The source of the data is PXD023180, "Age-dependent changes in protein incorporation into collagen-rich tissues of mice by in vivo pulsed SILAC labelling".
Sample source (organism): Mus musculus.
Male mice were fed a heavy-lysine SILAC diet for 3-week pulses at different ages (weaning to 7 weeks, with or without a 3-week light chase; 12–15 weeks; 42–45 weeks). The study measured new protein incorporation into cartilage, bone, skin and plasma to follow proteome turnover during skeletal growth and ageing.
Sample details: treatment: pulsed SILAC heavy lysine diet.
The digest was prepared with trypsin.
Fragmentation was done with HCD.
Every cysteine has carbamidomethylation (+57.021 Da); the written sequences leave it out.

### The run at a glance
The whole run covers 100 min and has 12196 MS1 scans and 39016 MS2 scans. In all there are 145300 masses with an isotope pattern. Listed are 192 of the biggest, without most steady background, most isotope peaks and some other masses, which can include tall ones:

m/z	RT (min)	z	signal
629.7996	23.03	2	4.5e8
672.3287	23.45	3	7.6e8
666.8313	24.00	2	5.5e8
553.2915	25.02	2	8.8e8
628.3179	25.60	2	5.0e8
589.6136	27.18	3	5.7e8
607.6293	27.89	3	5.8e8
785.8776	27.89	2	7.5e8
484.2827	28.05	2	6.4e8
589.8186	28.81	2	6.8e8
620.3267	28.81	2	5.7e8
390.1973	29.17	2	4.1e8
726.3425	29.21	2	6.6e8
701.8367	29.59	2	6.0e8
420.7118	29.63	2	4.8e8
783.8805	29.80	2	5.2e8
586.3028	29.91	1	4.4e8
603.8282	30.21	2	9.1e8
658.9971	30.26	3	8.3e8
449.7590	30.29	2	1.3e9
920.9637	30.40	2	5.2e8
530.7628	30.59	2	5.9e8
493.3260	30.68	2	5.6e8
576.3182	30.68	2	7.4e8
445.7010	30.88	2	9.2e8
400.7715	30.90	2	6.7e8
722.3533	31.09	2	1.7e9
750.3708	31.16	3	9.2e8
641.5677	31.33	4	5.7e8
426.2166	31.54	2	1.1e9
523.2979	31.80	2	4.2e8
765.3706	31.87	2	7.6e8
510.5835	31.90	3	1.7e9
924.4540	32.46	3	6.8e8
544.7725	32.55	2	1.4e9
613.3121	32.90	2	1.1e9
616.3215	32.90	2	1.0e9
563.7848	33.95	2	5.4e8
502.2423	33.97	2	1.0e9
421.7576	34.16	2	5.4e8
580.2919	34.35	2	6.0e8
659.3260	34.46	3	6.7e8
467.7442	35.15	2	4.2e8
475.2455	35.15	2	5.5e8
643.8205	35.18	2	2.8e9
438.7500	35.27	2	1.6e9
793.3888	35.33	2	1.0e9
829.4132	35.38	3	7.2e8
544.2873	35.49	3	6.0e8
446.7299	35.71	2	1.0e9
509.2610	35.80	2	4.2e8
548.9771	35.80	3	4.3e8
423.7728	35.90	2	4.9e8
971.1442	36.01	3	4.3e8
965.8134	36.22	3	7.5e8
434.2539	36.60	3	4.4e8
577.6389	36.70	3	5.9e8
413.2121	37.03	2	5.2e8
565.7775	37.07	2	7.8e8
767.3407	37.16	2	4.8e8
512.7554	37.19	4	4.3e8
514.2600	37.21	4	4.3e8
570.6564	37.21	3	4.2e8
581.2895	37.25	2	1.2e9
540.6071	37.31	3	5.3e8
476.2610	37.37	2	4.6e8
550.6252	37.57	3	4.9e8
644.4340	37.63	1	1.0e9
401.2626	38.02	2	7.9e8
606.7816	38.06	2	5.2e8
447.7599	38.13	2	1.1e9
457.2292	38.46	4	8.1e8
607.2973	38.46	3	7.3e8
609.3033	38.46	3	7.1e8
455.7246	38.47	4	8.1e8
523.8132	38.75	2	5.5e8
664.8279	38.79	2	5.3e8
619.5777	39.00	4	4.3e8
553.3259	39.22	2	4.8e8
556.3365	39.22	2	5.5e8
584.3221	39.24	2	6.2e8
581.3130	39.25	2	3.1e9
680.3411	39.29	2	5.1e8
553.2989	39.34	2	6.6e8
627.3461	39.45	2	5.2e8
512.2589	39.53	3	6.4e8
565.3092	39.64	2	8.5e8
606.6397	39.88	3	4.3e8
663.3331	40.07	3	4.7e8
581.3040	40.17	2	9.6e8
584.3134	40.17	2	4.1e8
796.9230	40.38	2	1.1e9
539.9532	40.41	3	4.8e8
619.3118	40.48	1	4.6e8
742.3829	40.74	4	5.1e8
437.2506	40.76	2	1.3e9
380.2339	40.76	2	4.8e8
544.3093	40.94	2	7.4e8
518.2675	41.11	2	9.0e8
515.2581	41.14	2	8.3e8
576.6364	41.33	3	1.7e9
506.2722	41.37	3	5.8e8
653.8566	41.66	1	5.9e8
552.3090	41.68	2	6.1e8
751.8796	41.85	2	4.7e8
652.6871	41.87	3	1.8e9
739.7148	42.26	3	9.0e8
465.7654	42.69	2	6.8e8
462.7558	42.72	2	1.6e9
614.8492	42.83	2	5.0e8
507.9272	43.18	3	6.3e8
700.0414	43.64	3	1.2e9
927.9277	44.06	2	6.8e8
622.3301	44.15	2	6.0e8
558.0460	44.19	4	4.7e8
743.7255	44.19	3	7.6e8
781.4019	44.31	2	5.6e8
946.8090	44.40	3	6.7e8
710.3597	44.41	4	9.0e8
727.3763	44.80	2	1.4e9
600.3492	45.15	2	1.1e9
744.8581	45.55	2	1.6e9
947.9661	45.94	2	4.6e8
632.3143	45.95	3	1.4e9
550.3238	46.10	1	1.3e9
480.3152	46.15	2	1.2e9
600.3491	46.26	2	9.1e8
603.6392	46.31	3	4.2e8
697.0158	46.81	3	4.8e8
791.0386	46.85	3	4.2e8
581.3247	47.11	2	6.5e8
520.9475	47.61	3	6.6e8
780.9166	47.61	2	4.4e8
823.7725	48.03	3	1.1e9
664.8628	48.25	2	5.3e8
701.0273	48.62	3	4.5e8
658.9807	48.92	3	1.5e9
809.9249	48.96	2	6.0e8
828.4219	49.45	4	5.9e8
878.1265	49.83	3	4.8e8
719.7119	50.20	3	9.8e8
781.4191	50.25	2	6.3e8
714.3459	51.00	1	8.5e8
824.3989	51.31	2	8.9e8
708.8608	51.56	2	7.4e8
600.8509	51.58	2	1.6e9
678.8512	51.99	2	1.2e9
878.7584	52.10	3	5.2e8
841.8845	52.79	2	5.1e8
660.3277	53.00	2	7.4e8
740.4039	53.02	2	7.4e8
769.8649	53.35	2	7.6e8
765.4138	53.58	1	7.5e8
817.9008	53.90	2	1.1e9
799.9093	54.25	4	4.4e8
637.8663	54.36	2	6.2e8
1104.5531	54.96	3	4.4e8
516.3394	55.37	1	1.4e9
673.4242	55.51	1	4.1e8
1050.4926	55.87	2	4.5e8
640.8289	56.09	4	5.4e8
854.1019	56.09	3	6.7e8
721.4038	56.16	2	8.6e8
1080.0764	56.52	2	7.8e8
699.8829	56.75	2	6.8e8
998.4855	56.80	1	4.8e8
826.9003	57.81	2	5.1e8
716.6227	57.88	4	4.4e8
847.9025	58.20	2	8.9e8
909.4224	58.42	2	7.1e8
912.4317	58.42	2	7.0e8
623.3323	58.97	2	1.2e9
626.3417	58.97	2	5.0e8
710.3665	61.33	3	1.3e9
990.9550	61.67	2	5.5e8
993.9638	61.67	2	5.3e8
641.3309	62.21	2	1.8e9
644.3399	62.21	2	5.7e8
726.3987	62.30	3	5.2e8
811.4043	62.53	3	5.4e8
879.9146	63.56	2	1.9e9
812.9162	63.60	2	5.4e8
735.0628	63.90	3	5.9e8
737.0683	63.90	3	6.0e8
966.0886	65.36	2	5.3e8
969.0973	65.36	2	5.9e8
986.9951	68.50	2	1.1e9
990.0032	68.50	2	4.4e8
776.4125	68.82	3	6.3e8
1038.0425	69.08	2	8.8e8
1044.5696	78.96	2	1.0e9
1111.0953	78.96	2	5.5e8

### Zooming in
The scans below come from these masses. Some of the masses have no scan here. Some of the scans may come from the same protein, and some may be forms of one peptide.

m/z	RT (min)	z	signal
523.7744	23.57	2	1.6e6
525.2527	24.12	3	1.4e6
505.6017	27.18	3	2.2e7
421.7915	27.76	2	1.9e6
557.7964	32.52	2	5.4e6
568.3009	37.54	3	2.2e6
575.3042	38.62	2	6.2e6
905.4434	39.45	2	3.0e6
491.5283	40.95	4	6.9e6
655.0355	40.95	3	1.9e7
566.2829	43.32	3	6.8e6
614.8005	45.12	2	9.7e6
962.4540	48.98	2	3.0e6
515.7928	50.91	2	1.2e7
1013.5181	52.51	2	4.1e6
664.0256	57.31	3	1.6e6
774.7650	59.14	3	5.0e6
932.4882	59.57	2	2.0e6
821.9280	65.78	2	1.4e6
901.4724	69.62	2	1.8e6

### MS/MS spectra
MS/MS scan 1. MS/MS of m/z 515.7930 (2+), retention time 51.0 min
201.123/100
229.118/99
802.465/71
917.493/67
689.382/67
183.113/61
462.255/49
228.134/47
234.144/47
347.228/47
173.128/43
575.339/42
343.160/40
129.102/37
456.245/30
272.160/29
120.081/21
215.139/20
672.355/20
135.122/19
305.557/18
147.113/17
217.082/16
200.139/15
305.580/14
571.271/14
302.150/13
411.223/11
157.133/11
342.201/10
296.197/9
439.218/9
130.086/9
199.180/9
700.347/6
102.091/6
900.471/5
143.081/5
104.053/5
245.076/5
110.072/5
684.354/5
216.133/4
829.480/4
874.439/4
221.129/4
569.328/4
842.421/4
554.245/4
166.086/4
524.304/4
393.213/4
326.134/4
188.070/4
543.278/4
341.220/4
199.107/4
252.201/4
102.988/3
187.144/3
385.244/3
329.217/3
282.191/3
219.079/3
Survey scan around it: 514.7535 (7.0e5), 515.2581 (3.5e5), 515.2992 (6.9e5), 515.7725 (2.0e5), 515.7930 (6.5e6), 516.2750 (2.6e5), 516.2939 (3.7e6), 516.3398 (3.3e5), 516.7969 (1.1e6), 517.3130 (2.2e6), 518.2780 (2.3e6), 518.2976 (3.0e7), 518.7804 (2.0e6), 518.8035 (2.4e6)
Best candidate: LDLNLDLSK
Match probability: 99%
Alternatives: none
Peak identities: 129.10: y1-H2O+, 130.09: y1-NH3+, 147.11: y1+, 200.14: internal-LN-CO, 201.12: a2+, 216.13: y2-H2O+, 228.13: internal-LN, 229.12: b2+, 234.14: y2+, 329.22: y3-H2O+, 341.22: internal-LNL, 342.20: b3+, 343.16: internal-DLN, 347.23: y3+, 439.22: b4-NH3+, 456.25: b4+, 462.26: y4+, 569.33: b5+, 575.34: y5+, 672.36: y6-NH3+, 684.35: b6+, 689.38: y6+, 802.47: y7+, 900.47: y8-NH3+, 917.49: y8+

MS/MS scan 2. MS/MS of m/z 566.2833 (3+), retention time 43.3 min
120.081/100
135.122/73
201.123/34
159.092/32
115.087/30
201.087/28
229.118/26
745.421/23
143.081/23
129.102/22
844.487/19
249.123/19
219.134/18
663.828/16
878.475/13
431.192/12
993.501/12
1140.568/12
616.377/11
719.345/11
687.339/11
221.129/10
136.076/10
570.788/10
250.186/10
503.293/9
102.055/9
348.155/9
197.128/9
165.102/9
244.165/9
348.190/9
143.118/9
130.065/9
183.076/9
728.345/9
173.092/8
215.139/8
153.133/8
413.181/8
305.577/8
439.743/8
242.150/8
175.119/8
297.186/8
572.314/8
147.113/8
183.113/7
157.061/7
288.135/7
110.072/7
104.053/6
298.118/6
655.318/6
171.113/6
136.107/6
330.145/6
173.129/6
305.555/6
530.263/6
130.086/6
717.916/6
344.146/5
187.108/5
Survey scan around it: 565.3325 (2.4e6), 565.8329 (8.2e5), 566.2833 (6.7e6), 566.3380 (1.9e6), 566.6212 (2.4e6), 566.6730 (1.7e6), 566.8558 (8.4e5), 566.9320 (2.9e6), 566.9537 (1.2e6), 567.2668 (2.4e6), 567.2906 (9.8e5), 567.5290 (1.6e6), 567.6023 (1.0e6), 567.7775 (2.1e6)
Best candidate: AAVEWFDGK[Label:13C(6)]DFQGSK[Label:13C(6)]
Match probability: 99%
Alternatives: none
Peak identities: 102.06: imm. E, 115.09: a2+, 120.08: imm. F, 135.12: y1-H2O+, 136.11: y1-NH3+, 143.08: b2+, 153.13: y1+, 159.09: imm. W, 242.15: b3+, 297.19: y3+, 439.74: y8++, 570.79: y10++, 572.31: y5+, 655.32: y11-NH3++, 663.83: y11++, 687.34: y6+, 719.35: y12-H2O++, 728.35: y12++, 878.48: y8+, 993.50: y9+, 1140.57: y10+

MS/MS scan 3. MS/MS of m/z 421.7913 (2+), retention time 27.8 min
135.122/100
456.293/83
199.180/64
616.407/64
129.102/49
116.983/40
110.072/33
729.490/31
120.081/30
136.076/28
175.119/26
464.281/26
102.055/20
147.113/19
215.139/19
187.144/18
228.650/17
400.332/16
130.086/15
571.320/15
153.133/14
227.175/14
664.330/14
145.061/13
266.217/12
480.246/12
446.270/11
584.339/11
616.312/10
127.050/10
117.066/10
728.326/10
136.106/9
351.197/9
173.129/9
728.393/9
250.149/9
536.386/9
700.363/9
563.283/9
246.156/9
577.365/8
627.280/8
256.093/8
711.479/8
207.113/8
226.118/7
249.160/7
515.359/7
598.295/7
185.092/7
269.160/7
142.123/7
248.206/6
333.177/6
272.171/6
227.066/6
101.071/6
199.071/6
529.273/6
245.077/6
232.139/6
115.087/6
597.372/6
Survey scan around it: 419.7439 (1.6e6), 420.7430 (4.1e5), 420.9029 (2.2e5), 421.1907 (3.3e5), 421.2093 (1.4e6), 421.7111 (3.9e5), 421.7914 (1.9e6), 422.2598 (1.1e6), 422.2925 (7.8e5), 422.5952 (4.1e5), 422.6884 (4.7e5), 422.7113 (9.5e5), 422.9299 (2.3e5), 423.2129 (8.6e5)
Best candidate: ILTDK[Label:13C(6)]LK[Label:13C(6)]
Match probability: 99%
Alternatives: none
Peak identities: 135.12: y1-H2O+, 136.11: y1-NH3+, 153.13: y1+, 199.18: a2+, 227.18: b2+, 248.21: y2-H2O+, 266.22: y2+, 351.20: internal-TDK[Label:13C(6)], 400.33: y3+, 464.28: internal-LTDK[Label:13C(6)], 515.36: y4+, 577.37: b5+, 616.41: y5+, 711.48: y6-H2O+, 729.49: y6+

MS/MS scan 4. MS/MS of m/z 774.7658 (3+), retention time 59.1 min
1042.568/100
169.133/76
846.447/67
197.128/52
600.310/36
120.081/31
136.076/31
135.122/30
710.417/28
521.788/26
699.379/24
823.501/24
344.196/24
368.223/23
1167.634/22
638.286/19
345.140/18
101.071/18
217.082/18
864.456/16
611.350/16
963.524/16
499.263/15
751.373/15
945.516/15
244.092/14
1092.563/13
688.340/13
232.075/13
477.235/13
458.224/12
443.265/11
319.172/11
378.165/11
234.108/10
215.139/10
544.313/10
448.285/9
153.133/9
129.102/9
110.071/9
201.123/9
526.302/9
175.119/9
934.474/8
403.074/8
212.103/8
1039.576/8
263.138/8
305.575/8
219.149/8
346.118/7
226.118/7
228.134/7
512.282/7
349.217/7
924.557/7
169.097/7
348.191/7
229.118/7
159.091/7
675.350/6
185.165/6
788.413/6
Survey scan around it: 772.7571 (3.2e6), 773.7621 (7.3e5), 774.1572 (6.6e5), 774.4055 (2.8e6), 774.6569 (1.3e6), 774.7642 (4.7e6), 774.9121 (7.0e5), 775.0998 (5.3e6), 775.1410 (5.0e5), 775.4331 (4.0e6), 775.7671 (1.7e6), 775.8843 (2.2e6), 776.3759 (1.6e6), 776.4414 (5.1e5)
Best candidate: VK[Label:13C(6)]DVYVITDQIPVFVTMSQK[Label:13C(6)]
Match probability: 99%
Alternatives: none
Peak identities: 101.07: imm. Q, 120.08: imm. F, 135.12: y1-H2O+, 136.08: imm. Y, 153.13: y1+, 169.13: internal-PV-CO, 197.13: internal-PV, 201.12: internal-VT, 215.14: internal-IT, 217.08: internal-TD, 244.09: internal-DQ, 263.14: internal-VY, 344.20: internal-PVF, 345.14: internal-TDQ, 348.19: internal-FVT, 349.22: b3+, 368.22: y3+, 378.17: internal-DVY, 443.27: internal-PVFV, 448.29: b4+, 458.22: internal-ITDQ, 477.24: internal-DVYV, 499.26: y4+, 512.28: internal-K[Label:13C(6)]DVY, 521.79: y9++, 544.31: internal-PVFVT, 600.31: y5+, 611.35: b5+, 675.35: internal-PVFVTM, 699.38: y6+, 710.42: b6+, 823.50: b7+, 846.45: y7+, 945.52: y8+, 1039.58: b9+, 1042.57: y9+, 1167.63: b10+

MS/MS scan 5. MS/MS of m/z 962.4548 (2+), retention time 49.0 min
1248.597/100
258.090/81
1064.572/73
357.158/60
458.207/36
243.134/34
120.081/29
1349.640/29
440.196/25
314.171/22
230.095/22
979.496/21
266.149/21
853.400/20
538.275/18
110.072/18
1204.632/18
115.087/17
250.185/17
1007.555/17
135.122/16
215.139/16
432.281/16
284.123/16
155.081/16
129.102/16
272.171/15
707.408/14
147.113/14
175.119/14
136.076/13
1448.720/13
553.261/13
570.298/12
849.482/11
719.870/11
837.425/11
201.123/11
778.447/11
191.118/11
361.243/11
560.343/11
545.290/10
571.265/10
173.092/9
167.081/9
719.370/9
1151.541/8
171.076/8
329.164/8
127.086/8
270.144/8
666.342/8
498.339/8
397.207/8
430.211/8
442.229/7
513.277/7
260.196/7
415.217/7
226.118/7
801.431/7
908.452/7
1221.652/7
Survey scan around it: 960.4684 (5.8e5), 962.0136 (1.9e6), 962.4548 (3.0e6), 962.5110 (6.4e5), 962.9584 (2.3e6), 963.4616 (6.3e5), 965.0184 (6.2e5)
Best candidate: AFPCVTPGDAAGLEGCAPK[Label:13C(6)]
Match probability: 99%
Alternatives: none
Peak identities: 120.08: imm. F, 135.12: y1-H2O+, 191.12: a2+, 250.19: y2+, 357.16: internal-PCV, 458.21: internal-PCVT, 538.28: y5+, 837.43: y8+, 853.40: y17++, 908.45: y9+, 979.50: y10+, 1151.54: y12+, 1248.60: y13+, 1349.64: y14+, 1448.72: y15+

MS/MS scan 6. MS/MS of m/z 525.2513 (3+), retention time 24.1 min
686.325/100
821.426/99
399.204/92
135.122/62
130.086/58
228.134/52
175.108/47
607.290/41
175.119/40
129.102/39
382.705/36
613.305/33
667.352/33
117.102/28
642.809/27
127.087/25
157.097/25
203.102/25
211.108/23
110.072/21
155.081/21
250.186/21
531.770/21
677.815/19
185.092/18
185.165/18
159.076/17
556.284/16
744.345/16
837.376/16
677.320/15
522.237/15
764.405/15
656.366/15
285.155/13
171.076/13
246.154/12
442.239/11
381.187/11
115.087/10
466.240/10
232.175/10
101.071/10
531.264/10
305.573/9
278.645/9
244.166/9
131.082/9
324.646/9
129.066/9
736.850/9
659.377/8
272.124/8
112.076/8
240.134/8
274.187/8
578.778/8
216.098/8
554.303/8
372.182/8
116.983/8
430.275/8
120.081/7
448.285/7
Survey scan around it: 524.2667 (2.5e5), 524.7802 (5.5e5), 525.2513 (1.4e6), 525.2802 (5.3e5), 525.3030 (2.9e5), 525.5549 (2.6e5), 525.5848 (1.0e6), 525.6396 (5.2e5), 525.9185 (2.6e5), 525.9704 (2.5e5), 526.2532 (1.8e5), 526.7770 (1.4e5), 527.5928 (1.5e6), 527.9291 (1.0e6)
Best candidate: TTSAGIMDHEEARR
Match probability: 99%
Alternatives: none
Peak identities: 110.07: imm. H, 175.11: a2+, 175.12: y1+, 185.09: b2-H2O+, 203.10: b2+, 216.10: internal-SAG, 272.12: b3-H2O+, 399.20: y6++, 578.78: y9++, 607.29: y10++, 642.81: y11++, 677.32: y12-H2O++, 677.82: y12-NH3++, 686.33: y12++, 736.85: y13++

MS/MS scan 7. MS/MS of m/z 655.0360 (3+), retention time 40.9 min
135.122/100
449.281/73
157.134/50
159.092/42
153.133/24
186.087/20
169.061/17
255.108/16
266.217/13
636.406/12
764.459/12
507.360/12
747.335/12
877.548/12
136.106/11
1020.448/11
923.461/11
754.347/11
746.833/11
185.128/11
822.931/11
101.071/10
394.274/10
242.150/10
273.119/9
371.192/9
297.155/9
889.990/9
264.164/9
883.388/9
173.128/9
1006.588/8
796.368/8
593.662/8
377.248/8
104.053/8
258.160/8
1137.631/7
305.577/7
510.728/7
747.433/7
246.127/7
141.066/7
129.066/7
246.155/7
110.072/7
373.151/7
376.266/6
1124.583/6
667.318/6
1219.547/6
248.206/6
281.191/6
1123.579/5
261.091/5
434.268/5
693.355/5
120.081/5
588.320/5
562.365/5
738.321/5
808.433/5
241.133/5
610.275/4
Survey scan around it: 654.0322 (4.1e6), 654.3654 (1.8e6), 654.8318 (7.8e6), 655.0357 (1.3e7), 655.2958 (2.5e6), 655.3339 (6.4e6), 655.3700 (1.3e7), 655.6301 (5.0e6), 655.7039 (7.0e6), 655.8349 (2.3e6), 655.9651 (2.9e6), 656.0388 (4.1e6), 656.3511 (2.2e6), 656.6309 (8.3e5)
Best candidate: ALK[Label:13C(6)]DEEK[Label:13C(6)]MELQEIQLK[Label:13C(6)]
Match probability: 99%
Alternatives: none
Peak identities: 101.07: imm. Q, 104.05: imm. M, 135.12: y1-H2O+, 136.11: y1-NH3+, 153.13: y1+, 157.13: a2+, 185.13: b2+, 248.21: y2-H2O+, 266.22: y2+, 371.19: internal-ELQ, 376.27: y3-H2O+, 377.25: y3-NH3+, 394.27: y3+, 434.27: b4+, 507.36: y4+, 593.66: y14+++, 636.41: y5+, 747.43: y6-NH3+, 764.46: y6+, 822.93: y13++, 877.55: y7+, 889.99: y14++, 1006.59: y8+, 1137.63: y9+

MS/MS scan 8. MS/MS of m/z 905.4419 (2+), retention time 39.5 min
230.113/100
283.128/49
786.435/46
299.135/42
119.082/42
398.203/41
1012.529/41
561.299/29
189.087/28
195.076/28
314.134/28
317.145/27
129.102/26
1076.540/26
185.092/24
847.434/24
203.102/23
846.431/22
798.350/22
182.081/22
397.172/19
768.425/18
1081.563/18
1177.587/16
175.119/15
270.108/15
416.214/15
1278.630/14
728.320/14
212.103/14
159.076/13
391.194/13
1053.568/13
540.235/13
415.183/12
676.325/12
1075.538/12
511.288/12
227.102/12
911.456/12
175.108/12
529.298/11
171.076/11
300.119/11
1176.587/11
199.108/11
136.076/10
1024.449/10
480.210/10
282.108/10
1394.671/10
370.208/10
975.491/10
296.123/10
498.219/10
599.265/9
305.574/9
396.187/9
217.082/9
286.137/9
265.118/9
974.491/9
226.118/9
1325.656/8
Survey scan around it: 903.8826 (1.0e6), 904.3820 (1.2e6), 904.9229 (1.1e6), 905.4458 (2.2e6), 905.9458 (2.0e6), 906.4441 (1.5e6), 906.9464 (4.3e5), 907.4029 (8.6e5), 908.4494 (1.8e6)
Best candidate: TQSVLKEPEPTDTTTY
Match probability: 99%
Alternatives: none
Peak identities: 136.08: imm. Y, 175.11: internal-TT-CO, 182.08: y1+, 185.09: internal-TT-H2O, 189.09: internal-TD-CO, 199.11: internal-PT, 203.10: internal-TT, 212.10: b2-H2O+, 217.08: internal-TD, 227.10: internal-EP, 230.11: b2+, 265.12: y2-H2O+, 283.13: y2+, 296.12: internal-PTD-H2O, 299.14: b3-H2O+, 300.12: b3-NH3+, 314.13: internal-PTD, 317.15: b3+, 398.20: b4-H2O+, 415.18: internal-PTDT, 416.21: b4+, 511.29: b5-H2O+, 529.30: b5+, 768.43: b7-H2O+, 786.44: b7+, 798.35: y7+, 1012.53: b9+, 1024.45: y9+, 1325.66: b12+, 1394.67: y12+

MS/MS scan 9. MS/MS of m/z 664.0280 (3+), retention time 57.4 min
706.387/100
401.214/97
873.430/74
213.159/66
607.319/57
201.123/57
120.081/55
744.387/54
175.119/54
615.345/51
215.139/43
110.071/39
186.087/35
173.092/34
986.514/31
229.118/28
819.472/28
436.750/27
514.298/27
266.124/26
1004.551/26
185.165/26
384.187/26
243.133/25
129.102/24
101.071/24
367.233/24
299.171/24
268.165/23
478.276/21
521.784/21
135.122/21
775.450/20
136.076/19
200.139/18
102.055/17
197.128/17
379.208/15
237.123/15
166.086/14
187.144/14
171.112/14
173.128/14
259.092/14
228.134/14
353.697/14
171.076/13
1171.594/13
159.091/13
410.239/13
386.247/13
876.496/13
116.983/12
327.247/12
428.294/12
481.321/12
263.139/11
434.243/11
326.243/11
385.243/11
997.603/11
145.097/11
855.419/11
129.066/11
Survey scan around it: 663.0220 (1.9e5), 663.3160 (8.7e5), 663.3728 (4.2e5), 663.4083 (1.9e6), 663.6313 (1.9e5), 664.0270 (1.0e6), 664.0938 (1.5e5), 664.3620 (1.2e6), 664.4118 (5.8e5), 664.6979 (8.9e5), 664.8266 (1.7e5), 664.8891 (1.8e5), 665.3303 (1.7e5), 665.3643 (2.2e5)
Best candidate: HQLVEVIGQLEETLPER
Match probability: 99%
Alternatives: none
Peak identities: 101.07: imm. Q, 102.06: imm. E, 110.07: imm. H, 171.11: internal-IG, 175.12: y1+, 185.17: internal-LV-CO, 186.09: internal-GQ, 187.14: internal-TL-CO, 197.13: internal-TL-H2O, 201.12: internal-VE-CO, 213.16: internal-LV, 215.14: internal-TL, 229.12: internal-VE, 243.13: internal-LE, 259.09: internal-EE, 266.12: b2+, 299.17: y5-H2O++, 353.70: b6++, 379.21: b3+, 384.19: y3-NH3+, 401.21: y3+, 410.24: b7++, 478.28: b4+, 514.30: y4+, 607.32: b5+, 615.35: y5+, 706.39: b6+, 744.39: y6+, 819.47: b7+, 855.42: y7-H2O+, 873.43: y7+, 876.50: b8+, 986.51: y8+, 1004.55: b9+, 1171.59: y10+

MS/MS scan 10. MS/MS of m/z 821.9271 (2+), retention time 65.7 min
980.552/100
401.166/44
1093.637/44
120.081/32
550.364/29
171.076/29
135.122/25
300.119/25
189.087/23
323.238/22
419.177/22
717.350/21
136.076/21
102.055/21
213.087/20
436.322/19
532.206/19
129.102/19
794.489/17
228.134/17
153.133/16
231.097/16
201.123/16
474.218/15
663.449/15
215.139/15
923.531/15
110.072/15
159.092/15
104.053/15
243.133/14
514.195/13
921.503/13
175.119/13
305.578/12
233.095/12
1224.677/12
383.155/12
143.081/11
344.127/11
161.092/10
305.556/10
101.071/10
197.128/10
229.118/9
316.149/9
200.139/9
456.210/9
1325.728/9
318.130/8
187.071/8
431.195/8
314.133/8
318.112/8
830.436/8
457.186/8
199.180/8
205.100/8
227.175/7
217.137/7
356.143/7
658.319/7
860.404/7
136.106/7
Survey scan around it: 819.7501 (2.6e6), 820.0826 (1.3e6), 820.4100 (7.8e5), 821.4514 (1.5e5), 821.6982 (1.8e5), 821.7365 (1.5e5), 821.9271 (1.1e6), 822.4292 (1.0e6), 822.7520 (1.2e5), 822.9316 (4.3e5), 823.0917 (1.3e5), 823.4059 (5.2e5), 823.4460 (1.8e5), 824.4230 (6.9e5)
Best candidate: STETMIGEMINLGLK[Label:13C(6)]
Match probability: 99%
Alternatives: none
Peak identities: 102.06: imm. E, 104.05: imm. M, 135.12: y1-H2O+, 136.11: y1-NH3+, 153.13: y1+, 161.09: a2+, 171.08: b2-H2O+, 187.07: internal-GE, 189.09: b2+, 200.14: internal-IN-CO, 205.10: internal-TM-CO, 213.09: internal-TE-H2O, 228.13: internal-IN, 231.10: internal-TE, 233.10: internal-TM, 300.12: b3-H2O+, 318.11: internal-GEM, 318.13: b3+, 323.24: y3+, 401.17: b4-H2O+, 419.18: b4+, 431.20: internal-MIGE, 436.32: y4+, 532.21: b5-H2O+, 550.36: y5+, 663.45: y6+, 794.49: y7+, 923.53: y8+, 980.55: y9+, 1093.64: y10+, 1224.68: y11+, 1325.73: y12+

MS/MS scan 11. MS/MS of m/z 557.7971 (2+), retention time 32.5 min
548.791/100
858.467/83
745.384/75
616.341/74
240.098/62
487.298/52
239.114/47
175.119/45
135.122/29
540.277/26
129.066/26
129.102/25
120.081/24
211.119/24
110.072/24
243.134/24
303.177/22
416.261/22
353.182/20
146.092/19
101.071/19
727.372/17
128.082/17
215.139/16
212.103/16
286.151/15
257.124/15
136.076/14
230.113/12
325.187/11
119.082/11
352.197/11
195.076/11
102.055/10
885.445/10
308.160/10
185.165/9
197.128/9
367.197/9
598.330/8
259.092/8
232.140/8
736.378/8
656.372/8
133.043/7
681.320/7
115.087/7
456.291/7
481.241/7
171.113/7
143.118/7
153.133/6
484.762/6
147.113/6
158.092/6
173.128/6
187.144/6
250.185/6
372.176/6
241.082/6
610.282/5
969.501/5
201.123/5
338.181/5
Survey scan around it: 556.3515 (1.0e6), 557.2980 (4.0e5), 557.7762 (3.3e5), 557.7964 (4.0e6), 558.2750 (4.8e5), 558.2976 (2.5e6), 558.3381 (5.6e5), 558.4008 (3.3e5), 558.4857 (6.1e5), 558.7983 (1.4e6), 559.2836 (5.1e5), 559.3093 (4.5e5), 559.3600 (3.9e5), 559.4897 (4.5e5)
Best candidate: QQLEEALQR
Match probability: 99%
Alternatives: none
Peak identities: 101.07: a1+, 102.06: imm. E, 158.09: y1-NH3+, 175.12: y1+, 215.14: internal-LE-CO, 239.11: b2-H2O+, 240.10: b2-NH3+, 241.08: internal-EE-H2O, 243.13: internal-LE, 257.12: b2+, 259.09: internal-EE, 286.15: y2-NH3+, 303.18: y2+, 352.20: b3-H2O+, 353.18: b3-NH3+, 372.18: internal-LEE, 416.26: y3+, 481.24: b4-H2O+, 484.76: y8-H2O++, 487.30: y4+, 548.79: parent-H2O++, 598.33: y5-H2O+, 610.28: b5-H2O+, 616.34: y5+, 681.32: b6-H2O+, 727.37: y6-H2O+, 745.38: y6+, 858.47: y7+, 969.50: y8-NH3+

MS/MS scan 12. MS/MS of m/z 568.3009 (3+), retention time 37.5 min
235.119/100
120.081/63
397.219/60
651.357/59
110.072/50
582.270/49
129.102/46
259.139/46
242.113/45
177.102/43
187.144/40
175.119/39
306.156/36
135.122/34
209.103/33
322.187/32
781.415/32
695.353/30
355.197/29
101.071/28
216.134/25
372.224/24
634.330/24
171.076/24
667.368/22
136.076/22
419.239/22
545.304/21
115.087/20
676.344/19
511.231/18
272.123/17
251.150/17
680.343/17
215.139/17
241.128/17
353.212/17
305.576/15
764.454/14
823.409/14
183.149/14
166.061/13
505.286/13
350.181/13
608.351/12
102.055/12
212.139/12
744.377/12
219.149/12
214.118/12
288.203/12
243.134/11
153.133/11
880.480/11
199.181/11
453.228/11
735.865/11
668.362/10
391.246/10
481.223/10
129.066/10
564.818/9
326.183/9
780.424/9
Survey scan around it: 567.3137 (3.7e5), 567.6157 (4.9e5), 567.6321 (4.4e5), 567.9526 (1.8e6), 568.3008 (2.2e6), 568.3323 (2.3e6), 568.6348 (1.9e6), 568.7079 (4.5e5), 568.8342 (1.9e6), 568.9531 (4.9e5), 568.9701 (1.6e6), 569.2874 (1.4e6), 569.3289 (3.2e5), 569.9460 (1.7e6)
Best candidate: AHLMEIQVNGGTVAEK[Label:13C(6)]
Match probability: 99%
Alternatives: none
Peak identities: 101.07: imm. Q, 102.06: imm. E, 110.07: imm. H, 135.12: y1-H2O+, 153.13: y1+, 209.10: b2+, 322.19: b3+, 353.21: y3+, 453.23: b4+, 511.23: internal-HLME, 582.27: b5+, 667.37: y7+, 695.35: b6+, 781.42: y8+, 823.41: b7+, 880.48: y9+

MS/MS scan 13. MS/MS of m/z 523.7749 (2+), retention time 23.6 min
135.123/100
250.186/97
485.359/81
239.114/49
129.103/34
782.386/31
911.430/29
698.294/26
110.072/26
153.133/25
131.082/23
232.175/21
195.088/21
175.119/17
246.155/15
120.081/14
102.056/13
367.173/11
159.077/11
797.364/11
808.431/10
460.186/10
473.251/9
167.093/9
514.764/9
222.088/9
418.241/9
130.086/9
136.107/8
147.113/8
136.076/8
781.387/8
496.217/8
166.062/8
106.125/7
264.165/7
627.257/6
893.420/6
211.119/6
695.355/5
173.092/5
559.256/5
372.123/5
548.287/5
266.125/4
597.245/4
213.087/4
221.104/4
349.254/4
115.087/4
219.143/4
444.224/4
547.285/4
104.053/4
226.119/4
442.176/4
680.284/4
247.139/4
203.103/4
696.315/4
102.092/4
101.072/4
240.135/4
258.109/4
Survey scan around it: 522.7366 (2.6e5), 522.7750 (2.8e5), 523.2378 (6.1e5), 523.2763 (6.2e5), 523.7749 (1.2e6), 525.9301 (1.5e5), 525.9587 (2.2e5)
Best candidate: THQEMAVPK[Label:13C(6)]
Match probability: 99%
Alternatives: none
Peak identities: 101.07: imm. Q, 102.06: imm. E, 104.05: imm. M, 110.07: imm. H, 135.12: y1-H2O+, 136.11: y1-NH3+, 153.13: y1+, 211.12: a2+, 221.10: b2-H2O+, 232.18: y2-H2O+, 239.11: b2+, 250.19: y2+, 349.25: y3+, 367.17: b3+, 460.19: internal-QEMA, 473.25: y8++, 496.22: b4+, 514.76: parent-H2O++, 627.26: b5+, 680.28: b6-H2O+, 698.29: b6+, 797.36: b7+, 808.43: y7+

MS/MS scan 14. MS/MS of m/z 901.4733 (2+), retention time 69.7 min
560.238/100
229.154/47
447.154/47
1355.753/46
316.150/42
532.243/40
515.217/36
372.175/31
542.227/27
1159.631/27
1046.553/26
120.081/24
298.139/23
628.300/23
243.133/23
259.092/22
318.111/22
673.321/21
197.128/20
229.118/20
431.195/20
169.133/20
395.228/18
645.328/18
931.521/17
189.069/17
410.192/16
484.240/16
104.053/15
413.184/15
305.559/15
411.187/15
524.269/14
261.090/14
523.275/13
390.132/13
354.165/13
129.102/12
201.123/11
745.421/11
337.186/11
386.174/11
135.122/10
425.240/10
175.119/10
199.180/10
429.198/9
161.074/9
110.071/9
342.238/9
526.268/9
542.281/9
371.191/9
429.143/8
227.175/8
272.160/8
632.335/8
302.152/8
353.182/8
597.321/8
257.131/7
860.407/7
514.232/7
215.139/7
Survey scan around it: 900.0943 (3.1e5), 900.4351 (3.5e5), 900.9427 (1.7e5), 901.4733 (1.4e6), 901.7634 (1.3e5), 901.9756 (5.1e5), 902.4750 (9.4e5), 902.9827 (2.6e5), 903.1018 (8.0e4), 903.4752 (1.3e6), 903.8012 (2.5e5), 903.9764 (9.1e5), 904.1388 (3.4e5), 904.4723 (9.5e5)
Best candidate: LDSMPVLDSVLNETLR
Match probability: 99%
Alternatives: none
Peak identities: 104.05: imm. M, 175.12: y1+, 201.12: a2+, 229.12: b2+, 298.14: b3-H2O+, 316.15: b3+, 425.24: internal-PVLD, 632.34: y5+, 745.42: y6+, 931.52: y8+, 1046.55: y9+, 1159.63: y10+, 1355.75: y12+

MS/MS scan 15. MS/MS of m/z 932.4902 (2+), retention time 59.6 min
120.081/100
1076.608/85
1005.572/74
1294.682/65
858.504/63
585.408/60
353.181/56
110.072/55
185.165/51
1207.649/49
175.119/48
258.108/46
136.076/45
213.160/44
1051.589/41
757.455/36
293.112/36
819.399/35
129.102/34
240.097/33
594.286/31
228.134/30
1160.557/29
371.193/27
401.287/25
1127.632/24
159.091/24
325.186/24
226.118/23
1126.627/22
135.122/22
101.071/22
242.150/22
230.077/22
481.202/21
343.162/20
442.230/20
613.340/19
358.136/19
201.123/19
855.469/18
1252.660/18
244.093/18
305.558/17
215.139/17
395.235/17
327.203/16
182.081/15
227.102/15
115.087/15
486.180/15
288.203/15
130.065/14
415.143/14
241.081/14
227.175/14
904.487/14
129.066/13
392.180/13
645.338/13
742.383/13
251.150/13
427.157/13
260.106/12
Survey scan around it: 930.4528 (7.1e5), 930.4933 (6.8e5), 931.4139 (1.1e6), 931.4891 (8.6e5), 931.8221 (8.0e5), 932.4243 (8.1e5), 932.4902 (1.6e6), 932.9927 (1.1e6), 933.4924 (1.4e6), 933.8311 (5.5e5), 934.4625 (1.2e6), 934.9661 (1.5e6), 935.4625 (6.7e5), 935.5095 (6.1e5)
Best candidate: VLNDQSMAFTGDALLIR
Match probability: 99%
Alternatives: none
Peak identities: 101.07: imm. Q, 120.08: imm. F, 175.12: y1+, 185.17: a2+, 213.16: b2+, 244.09: internal-GDA, 288.20: y2+, 327.20: b3+, 343.16: internal-LND, 358.14: internal-NDQ, 401.29: y3+, 442.23: b4+, 585.41: y5+, 757.46: y7+, 858.50: y8+, 1005.57: y9+, 1076.61: y10+, 1207.65: y11+, 1294.68: y12+

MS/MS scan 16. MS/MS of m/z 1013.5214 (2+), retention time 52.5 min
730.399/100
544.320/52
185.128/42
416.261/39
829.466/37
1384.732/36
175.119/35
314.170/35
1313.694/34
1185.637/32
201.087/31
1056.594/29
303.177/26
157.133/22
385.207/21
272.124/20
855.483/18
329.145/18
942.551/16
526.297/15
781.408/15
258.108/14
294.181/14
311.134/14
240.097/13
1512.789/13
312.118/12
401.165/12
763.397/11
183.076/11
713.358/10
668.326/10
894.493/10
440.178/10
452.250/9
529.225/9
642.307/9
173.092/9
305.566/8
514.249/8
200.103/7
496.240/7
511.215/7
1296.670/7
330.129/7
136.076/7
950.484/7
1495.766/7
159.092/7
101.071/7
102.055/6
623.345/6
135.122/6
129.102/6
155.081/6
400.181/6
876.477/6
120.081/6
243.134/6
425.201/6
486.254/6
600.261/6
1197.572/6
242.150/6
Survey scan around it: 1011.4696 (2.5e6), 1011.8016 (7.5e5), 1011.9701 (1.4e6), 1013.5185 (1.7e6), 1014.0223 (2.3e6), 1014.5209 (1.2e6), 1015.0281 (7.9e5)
Best candidate: LAEAEQAQENLVWQLQR
Match probability: 99%
Alternatives: none
Peak identities: 101.07: imm. Q, 102.06: imm. E, 157.13: a2+, 159.09: imm. W, 173.09: internal-AE-CO, 175.12: y1+, 183.08: internal-AE-H2O, 185.13: b2+, 200.10: internal-QA, 201.09: internal-AE, 240.10: internal-EQ-H2O, 242.15: internal-QL, 258.11: internal-EQ, 272.12: internal-AEA, 303.18: y2+, 311.13: internal-AEQ-H2O, 312.12: internal-EAE-H2O, 314.17: b3+, 329.15: internal-AEQ, 330.13: internal-EAE, 385.21: b4+, 400.18: internal-AEQA, 401.17: internal-AEAE, 416.26: y3+, 486.25: a5+, 496.24: b5-H2O+, 514.25: b5+, 544.32: y4+, 642.31: b6+, 730.40: y5+, 829.47: y6+, 942.55: y7+, 1056.59: y8+, 1185.64: y9+, 1197.57: b11+, 1296.67: y10-NH3+, 1313.69: y10+, 1384.73: y11+, 1495.77: y12-NH3+, 1512.79: y12+

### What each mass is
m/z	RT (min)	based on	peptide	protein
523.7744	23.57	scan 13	THQEMAVPK[Label:13C(6)]	Hemgn
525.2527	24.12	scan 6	TTSAGIMDHEEARR	Rps15a
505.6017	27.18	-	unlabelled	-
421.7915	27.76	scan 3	ILTDK[Label:13C(6)]LK[Label:13C(6)]	Tpm3
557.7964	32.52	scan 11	QQLEEALQR	Ccdc194
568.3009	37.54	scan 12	AHLMEIQVNGGTVAEK[Label:13C(6)]	Rpl3
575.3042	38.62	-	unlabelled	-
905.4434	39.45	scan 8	TQSVLKEPEPTDTTTY	Ndufv3
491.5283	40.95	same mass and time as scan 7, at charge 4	ALK[Label:13C(6)]DEEK[Label:13C(6)]MELQEIQLK[Label:13C(6)]	Tpm3
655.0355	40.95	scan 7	ALK[Label:13C(6)]DEEK[Label:13C(6)]MELQEIQLK[Label:13C(6)]	Tpm3
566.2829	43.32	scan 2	AAVEWFDGK[Label:13C(6)]DFQGSK[Label:13C(6)]	Ewsr1
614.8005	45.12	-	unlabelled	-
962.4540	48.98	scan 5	AFPCVTPGDAAGLEGCAPK[Label:13C(6)]	Hemgn
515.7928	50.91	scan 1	LDLNLDLSK	Ndufv3
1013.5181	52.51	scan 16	LAEAEQAQENLVWQLQR	Ccdc194
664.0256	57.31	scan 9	HQLVEVIGQLEETLPER	Synm
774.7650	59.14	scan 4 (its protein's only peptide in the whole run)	VK[Label:13C(6)]DVYVITDQIPVFVTMSQK[Label:13C(6)]	Gpnmb (rests on one peptide)
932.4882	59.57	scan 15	VLNDQSMAFTGDALLIR	Ethe1
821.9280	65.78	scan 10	STETMIGEMINLGLK[Label:13C(6)]	Synm
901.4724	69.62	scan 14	LDSMPVLDSVLNETLR	Ptgis

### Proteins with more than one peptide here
- Scans 1 and 8: 2 peptides of NADH dehydrogenase [ubiquinone] flavoprotein 3, mitochondrial (Ndufv3, Q8BK30). These scans cover residues 52-67 and 81-89 of its 104 residues.
- Scans 3 and 7: 2 peptides of Tropomyosin alpha-3 chain (Tpm3, P21107). These scans cover residues 135-150 and 228-234 of its 285 residues.
- Scans 5 and 13: 2 peptides of Hemogen (Hemgn, Q9ERZ0). These scans cover residues 272-299 of its 503 residues.
- Scans 9 and 10: 2 peptides of Synemin (Synm, Q70IV5). These scans cover residues 723-737 and 947-963 of its 1561 residues.
- Scans 11 and 16: 2 peptides of Coiled-coil domain-containing protein 194 (Ccdc194, A0A140LIT1). These scans cover residues 74-90 and 156-164 of its 234 residues.